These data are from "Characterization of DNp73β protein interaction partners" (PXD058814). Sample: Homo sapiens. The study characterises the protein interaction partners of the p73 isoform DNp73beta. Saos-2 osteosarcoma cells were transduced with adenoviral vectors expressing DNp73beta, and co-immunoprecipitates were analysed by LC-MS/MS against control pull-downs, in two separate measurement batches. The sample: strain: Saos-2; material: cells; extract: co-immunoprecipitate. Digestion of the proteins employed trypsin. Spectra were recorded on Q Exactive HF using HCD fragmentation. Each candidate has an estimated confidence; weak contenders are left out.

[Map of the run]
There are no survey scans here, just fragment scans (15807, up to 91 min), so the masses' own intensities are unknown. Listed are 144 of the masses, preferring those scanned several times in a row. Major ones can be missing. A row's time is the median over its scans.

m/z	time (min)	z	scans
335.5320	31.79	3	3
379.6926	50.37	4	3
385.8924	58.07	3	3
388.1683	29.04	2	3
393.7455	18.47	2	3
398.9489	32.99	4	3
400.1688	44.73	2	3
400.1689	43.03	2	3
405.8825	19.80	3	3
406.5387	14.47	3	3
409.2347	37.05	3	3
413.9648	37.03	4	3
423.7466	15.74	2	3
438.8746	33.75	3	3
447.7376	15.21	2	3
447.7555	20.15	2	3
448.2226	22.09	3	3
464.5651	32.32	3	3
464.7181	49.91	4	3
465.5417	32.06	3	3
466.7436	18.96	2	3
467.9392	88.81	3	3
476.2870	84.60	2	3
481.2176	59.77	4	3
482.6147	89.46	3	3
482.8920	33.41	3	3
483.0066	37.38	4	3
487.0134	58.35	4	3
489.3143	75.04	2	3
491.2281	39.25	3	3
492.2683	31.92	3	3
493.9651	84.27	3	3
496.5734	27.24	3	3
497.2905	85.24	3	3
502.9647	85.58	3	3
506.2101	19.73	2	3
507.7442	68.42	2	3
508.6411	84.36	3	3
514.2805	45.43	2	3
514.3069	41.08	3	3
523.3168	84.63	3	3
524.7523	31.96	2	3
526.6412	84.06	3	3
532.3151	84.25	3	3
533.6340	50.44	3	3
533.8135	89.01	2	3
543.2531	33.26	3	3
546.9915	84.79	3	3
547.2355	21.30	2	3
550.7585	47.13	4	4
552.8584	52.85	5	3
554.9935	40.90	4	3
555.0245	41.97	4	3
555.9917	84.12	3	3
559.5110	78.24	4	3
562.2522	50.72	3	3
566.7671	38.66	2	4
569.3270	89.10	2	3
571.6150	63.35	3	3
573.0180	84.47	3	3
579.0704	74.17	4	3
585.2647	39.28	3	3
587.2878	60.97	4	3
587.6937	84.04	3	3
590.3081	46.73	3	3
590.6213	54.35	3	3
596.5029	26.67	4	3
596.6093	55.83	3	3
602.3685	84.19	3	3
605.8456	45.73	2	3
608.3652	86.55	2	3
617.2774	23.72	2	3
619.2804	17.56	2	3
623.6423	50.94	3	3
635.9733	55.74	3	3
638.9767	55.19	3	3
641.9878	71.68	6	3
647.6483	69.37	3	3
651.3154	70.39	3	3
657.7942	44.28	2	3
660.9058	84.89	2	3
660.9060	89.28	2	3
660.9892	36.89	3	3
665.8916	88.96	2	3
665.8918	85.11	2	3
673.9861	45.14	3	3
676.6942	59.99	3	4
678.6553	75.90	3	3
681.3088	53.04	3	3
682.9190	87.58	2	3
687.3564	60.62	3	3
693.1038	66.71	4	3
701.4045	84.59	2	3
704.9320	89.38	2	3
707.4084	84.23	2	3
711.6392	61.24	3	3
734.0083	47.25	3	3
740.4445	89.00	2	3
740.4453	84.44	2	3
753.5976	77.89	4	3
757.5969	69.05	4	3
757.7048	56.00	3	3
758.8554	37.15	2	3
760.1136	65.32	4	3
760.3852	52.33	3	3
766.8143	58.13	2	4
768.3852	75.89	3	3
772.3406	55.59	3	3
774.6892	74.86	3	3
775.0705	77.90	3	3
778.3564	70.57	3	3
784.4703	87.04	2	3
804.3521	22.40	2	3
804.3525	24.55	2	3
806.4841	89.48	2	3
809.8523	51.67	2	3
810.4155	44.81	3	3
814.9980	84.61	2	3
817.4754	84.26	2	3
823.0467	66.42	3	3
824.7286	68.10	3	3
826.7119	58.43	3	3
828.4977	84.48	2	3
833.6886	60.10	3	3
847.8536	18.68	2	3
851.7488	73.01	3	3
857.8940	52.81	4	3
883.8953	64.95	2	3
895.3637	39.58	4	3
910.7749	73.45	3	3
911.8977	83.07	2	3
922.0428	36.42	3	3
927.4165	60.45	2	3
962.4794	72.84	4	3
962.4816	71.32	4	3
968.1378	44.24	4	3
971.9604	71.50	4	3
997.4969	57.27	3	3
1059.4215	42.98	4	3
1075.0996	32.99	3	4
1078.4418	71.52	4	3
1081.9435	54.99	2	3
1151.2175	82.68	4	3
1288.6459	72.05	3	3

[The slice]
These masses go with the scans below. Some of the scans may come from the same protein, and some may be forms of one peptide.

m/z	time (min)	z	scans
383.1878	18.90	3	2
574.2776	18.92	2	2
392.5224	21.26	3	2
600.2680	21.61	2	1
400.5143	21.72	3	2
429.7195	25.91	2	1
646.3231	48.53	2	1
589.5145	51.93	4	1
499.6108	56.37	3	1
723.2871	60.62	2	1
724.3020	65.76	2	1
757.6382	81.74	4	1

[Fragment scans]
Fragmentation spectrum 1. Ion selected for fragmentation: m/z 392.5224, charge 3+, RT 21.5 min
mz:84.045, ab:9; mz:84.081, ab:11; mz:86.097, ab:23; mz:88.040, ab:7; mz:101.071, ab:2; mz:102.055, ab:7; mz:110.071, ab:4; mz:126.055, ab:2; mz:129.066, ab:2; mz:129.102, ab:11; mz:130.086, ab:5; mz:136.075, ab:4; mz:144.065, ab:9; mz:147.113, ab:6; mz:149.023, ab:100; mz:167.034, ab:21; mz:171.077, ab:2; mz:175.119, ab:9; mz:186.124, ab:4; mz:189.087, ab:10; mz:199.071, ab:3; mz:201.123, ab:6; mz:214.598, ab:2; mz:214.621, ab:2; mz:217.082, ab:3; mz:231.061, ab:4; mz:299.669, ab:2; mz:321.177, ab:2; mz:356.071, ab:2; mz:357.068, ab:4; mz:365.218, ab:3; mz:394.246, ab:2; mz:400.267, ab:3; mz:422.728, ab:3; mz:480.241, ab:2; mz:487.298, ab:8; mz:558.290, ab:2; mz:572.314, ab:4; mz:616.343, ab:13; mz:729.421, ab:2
Proposed peptide: DTDDIESPKR
Estimated confidence: 0.99
Peak labels:
84.045 immonium E-H2O
84.081 immonium K-NH3
86.097 immonium L/I
88.040 a1
102.055 immonium E
175.119 y1
189.087 a2
199.071 b2-H2O
217.082 b2
299.669 y5-H2O(2+)
365.218 y6(2+)
400.267 y3
422.728 y7(2+)
480.241 y8(2+)
487.298 y4
616.343 y5
729.421 y6

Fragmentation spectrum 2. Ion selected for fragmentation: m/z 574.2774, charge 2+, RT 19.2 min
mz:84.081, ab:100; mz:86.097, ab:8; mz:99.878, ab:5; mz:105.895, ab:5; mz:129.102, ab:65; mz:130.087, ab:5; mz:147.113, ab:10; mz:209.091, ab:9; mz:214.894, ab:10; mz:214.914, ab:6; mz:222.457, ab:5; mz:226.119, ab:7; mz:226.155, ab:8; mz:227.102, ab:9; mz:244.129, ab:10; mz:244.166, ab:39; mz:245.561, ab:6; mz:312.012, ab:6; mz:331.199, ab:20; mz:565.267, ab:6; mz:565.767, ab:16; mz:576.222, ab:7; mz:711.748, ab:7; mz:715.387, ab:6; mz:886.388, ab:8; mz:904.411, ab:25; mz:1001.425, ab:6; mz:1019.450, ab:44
Proposed peptide: KDTDDIESPK
Estimated confidence: 0.99
Peak labels:
84.081 immonium K-NH3
86.097 immonium L/I
129.102 y1-H2O
130.087 y1-NH3
147.113 y1
226.119 b2-H2O
226.155 y2-H2O
227.102 b2-NH3
244.129 b2
244.166 y2
331.199 y3
565.267 p-H2O(2+)
565.767 p-NH3(2+)
886.388 b8-H2O
904.411 y8
1001.425 b9
1019.450 y9

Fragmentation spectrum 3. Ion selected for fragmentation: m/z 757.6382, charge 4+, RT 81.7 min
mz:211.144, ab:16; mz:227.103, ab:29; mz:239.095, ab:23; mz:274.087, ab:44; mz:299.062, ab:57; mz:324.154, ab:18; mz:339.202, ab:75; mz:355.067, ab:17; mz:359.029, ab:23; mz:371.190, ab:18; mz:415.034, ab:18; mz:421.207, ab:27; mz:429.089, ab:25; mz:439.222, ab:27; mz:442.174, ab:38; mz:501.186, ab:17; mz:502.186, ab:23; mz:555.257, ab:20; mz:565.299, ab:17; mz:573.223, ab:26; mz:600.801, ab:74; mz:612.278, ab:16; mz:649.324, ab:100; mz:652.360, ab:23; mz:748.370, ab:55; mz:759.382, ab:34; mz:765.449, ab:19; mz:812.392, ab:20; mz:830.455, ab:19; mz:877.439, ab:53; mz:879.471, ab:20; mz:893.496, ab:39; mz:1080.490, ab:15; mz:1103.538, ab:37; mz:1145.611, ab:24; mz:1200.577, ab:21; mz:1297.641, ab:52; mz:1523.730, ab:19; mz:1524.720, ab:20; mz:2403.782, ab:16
Proposed peptide: [Acetyl]-AC[Carbamidomethyl]PALGLEALQPLQPEPPPEPAFSEAQK
Estimated confidence: 0.90
Peak labels:
211.144 internal PL
227.103 internal PE
274.087 b2
324.154 internal PEP
339.202 internal LQP
371.190 internal GLEA
421.207 internal PEPP
439.222 y8(2+)
442.174 b4
555.257 b5
565.299 internal PLQPE
600.801 y11(2+)
612.278 b6
649.324 y12(2+)
877.439 y8
1103.538 y10
1200.577 y11
1297.641 y12
1523.730 y14
1524.720 y14 isotope

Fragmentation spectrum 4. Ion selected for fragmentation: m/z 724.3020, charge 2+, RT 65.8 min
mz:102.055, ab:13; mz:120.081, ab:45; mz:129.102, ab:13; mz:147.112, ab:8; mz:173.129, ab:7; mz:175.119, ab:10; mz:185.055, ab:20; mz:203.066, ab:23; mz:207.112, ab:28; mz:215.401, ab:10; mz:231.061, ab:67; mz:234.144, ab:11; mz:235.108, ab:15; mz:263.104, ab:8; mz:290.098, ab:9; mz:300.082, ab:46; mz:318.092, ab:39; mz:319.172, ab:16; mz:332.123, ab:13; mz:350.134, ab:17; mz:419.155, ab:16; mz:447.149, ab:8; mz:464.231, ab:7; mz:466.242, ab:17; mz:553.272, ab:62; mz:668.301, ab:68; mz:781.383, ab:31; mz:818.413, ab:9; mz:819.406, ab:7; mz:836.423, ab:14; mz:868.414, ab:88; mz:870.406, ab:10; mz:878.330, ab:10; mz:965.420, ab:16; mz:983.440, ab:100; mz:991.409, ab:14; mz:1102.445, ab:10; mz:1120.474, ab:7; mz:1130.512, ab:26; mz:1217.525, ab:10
Proposed peptide: DDSFDSLDSFGSR
Estimated confidence: 0.99
Peak labels:
120.081 immonium F
175.119 y1
203.066 a2
207.112 internal SF-CO
231.061 b2
235.108 internal SF
263.104 internal FD
290.098 a3
300.082 b3-H2O
318.092 b3
319.172 y3
332.123 internal DSF-H2O
350.134 internal DSF
447.149 b4-H2O
466.242 y4
553.272 y5
668.301 y6
781.383 y7
868.414 y8
983.440 y9
1130.512 y10

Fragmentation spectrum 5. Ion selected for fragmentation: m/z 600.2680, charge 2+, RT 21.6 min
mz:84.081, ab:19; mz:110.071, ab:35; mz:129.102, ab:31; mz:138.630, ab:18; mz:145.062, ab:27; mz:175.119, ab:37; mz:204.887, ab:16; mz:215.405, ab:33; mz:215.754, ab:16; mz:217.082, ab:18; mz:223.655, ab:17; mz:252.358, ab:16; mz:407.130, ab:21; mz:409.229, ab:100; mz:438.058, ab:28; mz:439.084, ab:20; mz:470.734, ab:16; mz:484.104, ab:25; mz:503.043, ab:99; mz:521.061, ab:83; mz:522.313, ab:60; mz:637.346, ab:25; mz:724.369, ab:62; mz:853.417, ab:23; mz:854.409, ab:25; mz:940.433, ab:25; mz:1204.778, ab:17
Proposed peptide: GSDSESDLPHR
Estimated confidence: 0.99
Peak labels:
110.071 immonium H
145.062 b2
175.119 y1
217.082 internal SE
409.229 y3
470.734 y8(2+)
522.313 y4
637.346 y5
724.369 y6
853.417 y7
940.433 y8

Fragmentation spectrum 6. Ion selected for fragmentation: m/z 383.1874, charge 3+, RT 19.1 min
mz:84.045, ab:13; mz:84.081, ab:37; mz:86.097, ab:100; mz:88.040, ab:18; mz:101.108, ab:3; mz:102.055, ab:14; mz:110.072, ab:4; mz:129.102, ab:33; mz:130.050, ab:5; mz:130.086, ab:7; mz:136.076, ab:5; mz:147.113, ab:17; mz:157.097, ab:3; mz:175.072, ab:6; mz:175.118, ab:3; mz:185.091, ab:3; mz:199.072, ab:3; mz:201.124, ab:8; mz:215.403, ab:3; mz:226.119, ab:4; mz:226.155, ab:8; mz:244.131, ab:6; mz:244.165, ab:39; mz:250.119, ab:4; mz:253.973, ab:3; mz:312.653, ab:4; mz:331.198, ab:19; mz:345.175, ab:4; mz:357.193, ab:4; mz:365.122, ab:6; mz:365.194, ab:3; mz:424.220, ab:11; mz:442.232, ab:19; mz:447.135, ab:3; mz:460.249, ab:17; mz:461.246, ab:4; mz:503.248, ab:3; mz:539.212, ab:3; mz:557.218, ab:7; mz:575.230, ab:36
Same neutral mass as scan 2, at another charge and at about the same time. The peaks in common include that scan's b2, y1, y2 and y3.
Proposed peptide: KDTDDIESPK
Estimated confidence: 0.99
Peak labels:
84.045 immonium E-H2O
84.081 immonium K-NH3
86.097 immonium L/I
88.040 immonium D
101.108 a1
102.055 immonium E
129.102 y1-H2O
130.086 y1-NH3
147.113 y1
157.097 y3-H2O(2+)
185.091 internal SP
226.119 b2-H2O
226.155 y2-H2O
244.131 b2
244.165 y2
331.198 y3
345.175 b3
442.232 y4-H2O
447.135 internal DTDD
557.218 b5-H2O
575.230 b5

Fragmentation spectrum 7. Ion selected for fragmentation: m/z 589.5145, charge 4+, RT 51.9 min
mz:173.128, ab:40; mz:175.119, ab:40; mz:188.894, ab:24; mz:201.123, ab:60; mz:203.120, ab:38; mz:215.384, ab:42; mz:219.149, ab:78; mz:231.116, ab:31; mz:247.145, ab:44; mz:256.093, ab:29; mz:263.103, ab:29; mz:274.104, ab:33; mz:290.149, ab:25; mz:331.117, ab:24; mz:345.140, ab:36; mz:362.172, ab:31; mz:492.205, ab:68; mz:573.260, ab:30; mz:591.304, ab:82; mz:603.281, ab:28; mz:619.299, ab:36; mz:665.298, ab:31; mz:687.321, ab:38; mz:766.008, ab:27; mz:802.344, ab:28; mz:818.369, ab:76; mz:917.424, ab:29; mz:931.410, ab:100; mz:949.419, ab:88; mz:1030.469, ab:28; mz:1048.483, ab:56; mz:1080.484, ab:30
Proposed peptide: unidentified

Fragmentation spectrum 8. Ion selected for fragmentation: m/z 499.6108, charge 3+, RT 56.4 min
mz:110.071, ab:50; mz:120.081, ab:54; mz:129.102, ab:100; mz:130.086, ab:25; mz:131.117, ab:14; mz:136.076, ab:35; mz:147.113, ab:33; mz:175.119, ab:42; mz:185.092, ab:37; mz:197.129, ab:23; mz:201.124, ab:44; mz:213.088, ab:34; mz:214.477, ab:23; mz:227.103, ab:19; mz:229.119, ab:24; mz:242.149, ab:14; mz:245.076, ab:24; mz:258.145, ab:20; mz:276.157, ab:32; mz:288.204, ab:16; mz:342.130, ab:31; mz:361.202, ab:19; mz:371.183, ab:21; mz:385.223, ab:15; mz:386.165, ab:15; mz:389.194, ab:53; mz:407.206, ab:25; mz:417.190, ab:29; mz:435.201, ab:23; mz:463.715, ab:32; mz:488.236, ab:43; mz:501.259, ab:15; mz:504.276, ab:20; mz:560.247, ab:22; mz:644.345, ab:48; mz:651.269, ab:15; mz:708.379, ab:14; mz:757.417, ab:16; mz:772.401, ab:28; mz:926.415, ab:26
Proposed peptide: QEQLQLINNQLR
Estimated confidence: 0.90
Peak labels:
175.119 y1
288.204 y2
386.165 b3
644.345 y5
757.417 y6

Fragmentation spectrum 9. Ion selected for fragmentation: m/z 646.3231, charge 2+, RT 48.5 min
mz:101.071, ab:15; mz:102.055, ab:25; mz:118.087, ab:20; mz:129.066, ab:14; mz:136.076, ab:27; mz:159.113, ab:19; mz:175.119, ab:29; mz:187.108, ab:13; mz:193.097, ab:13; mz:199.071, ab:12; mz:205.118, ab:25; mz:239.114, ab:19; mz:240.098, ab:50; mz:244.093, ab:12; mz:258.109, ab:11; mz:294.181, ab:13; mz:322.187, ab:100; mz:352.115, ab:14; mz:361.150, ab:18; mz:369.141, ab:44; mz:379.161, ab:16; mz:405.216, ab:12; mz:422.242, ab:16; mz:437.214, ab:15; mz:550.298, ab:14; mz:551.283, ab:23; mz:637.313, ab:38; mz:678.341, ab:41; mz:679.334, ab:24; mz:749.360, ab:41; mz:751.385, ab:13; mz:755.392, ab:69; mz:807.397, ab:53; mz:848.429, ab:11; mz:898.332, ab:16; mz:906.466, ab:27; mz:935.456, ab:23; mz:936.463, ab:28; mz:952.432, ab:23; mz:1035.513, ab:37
Proposed peptide: QQEVEQLDFR
Estimated confidence: 0.90
Peak labels:
101.071 a1
102.055 immonium E
175.119 y1
239.114 b2-H2O
240.098 b2-NH3
258.109 internal QE
322.187 y2
369.141 b3-NH3
437.214 y3
550.298 y4
637.313 p-H2O(2+)
807.397 y6
906.466 y7
952.432 b8-H2O
1035.513 y8

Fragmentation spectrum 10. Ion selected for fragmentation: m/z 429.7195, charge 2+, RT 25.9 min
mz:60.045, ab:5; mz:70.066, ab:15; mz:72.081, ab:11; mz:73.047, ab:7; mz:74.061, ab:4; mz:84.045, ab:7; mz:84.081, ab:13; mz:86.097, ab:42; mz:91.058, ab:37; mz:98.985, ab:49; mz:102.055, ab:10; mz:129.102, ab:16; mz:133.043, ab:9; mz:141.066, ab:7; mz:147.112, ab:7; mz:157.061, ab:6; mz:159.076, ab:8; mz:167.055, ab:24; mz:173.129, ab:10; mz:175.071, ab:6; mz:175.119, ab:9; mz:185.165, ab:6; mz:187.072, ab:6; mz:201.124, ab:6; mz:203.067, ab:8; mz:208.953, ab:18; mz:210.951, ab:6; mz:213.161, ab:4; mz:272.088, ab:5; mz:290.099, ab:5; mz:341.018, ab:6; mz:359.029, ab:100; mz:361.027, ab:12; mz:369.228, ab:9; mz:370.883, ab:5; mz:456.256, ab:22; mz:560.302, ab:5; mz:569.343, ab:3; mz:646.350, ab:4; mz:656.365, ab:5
Proposed peptide: SDSLSPPR
Estimated confidence: 0.99
Peak labels:
60.045 a1
70.066 immonium P
86.097 immonium L/I
175.071 a2
175.119 y1
203.067 b2
272.088 b3-H2O
290.099 b3
369.228 y3
456.256 y4
569.343 y5

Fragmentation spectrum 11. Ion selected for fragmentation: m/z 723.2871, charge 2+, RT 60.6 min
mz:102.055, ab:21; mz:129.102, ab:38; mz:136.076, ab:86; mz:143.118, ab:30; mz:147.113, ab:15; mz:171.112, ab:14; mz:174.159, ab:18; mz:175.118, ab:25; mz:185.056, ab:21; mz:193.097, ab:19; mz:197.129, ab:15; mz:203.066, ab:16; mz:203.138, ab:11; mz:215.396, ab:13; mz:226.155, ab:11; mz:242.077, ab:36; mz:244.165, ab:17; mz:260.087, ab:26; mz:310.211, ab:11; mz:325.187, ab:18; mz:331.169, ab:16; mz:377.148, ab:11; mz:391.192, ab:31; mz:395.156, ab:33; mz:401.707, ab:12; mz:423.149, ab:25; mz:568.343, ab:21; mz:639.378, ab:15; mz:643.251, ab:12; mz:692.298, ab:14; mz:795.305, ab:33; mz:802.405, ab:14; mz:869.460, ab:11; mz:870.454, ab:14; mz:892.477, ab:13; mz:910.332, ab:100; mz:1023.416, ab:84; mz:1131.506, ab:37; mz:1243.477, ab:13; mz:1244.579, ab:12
Proposed peptide: DSGYIDCWDSER
Estimated confidence: 0.99
Peak labels:
102.055 immonium E
136.076 immonium Y
175.118 y1
185.056 b2-H2O
203.066 b2
242.077 b3-H2O
260.087 b3
391.192 y3
395.156 a4
423.149 b4
692.298 y5
795.305 y6
910.332 y7
1023.416 y8

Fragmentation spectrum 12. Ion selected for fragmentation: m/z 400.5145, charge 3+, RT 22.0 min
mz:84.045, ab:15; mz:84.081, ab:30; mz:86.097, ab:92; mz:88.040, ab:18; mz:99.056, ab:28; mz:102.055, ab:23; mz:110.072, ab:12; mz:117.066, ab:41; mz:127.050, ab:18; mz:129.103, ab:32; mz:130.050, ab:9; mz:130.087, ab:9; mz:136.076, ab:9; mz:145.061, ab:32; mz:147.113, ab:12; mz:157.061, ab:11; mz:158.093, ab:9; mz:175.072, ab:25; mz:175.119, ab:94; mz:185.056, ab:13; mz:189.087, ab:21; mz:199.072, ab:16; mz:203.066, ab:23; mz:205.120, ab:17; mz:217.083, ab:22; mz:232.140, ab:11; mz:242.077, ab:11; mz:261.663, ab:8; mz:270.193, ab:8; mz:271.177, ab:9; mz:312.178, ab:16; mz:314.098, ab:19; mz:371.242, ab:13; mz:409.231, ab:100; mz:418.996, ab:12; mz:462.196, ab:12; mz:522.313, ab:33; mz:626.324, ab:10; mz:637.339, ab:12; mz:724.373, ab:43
Same neutral mass as scan 5, at another charge and at about the same time. Shared peaks include that scan's b2, y1, y3, y4, y5 and y6.
Proposed peptide: GSDSESDLPHR
Estimated confidence: 0.99
Peak labels:
84.045 immonium E-H2O
86.097 immonium L/I
88.040 immonium D
102.055 immonium E
110.072 immonium H
117.066 a2
127.050 b2-H2O
145.061 b2
158.093 y1-NH3
175.072 internal SD-CO
175.119 y1
185.056 internal SD-H2O
189.087 internal SE-CO
199.072 internal SE-H2O
203.066 internal SD
205.120 y3(2+)
217.083 internal SE
242.077 b3-H2O
261.663 y4(2+)
312.178 y2
409.231 y3
522.313 y4
637.339 y5
724.373 y6

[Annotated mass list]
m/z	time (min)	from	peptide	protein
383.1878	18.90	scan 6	KDTDDIESPK	LIMCH1
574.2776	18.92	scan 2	KDTDDIESPK	LIMCH1
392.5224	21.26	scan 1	DTDDIESPKR	LIMCH1
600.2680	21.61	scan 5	GSDSESDLPHR	LIMCH1
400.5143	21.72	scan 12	GSDSESDLPHR	LIMCH1
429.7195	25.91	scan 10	SDSLSPPR	LIMCH1
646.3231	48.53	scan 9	QQEVEQLDFR	MYLK
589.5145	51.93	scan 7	unknown	-
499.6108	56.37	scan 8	QEQLQLINNQLR	LIMCH1
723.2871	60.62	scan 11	DSGYIDCWDSER	LIMCH1
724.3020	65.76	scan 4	DDSFDSLDSFGSR	LIMCH1
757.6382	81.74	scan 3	[Acetyl]-AC[Carbamidomethyl]PALGLEALQPLQPEPPPEPAFSEAQK	LIMCH1

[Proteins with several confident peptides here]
- Scans 1, 2, 3, 4, 5, 6, 8, 10, 11 and 12: 8 peptides of LIM and calponin homology domains-containing protein 1 (LIMCH1, Q9UPQ0). These scans cover residues 2-29, 162-172, 176-195, 199-211, 230-240 and 347-358 of its 1083 residues.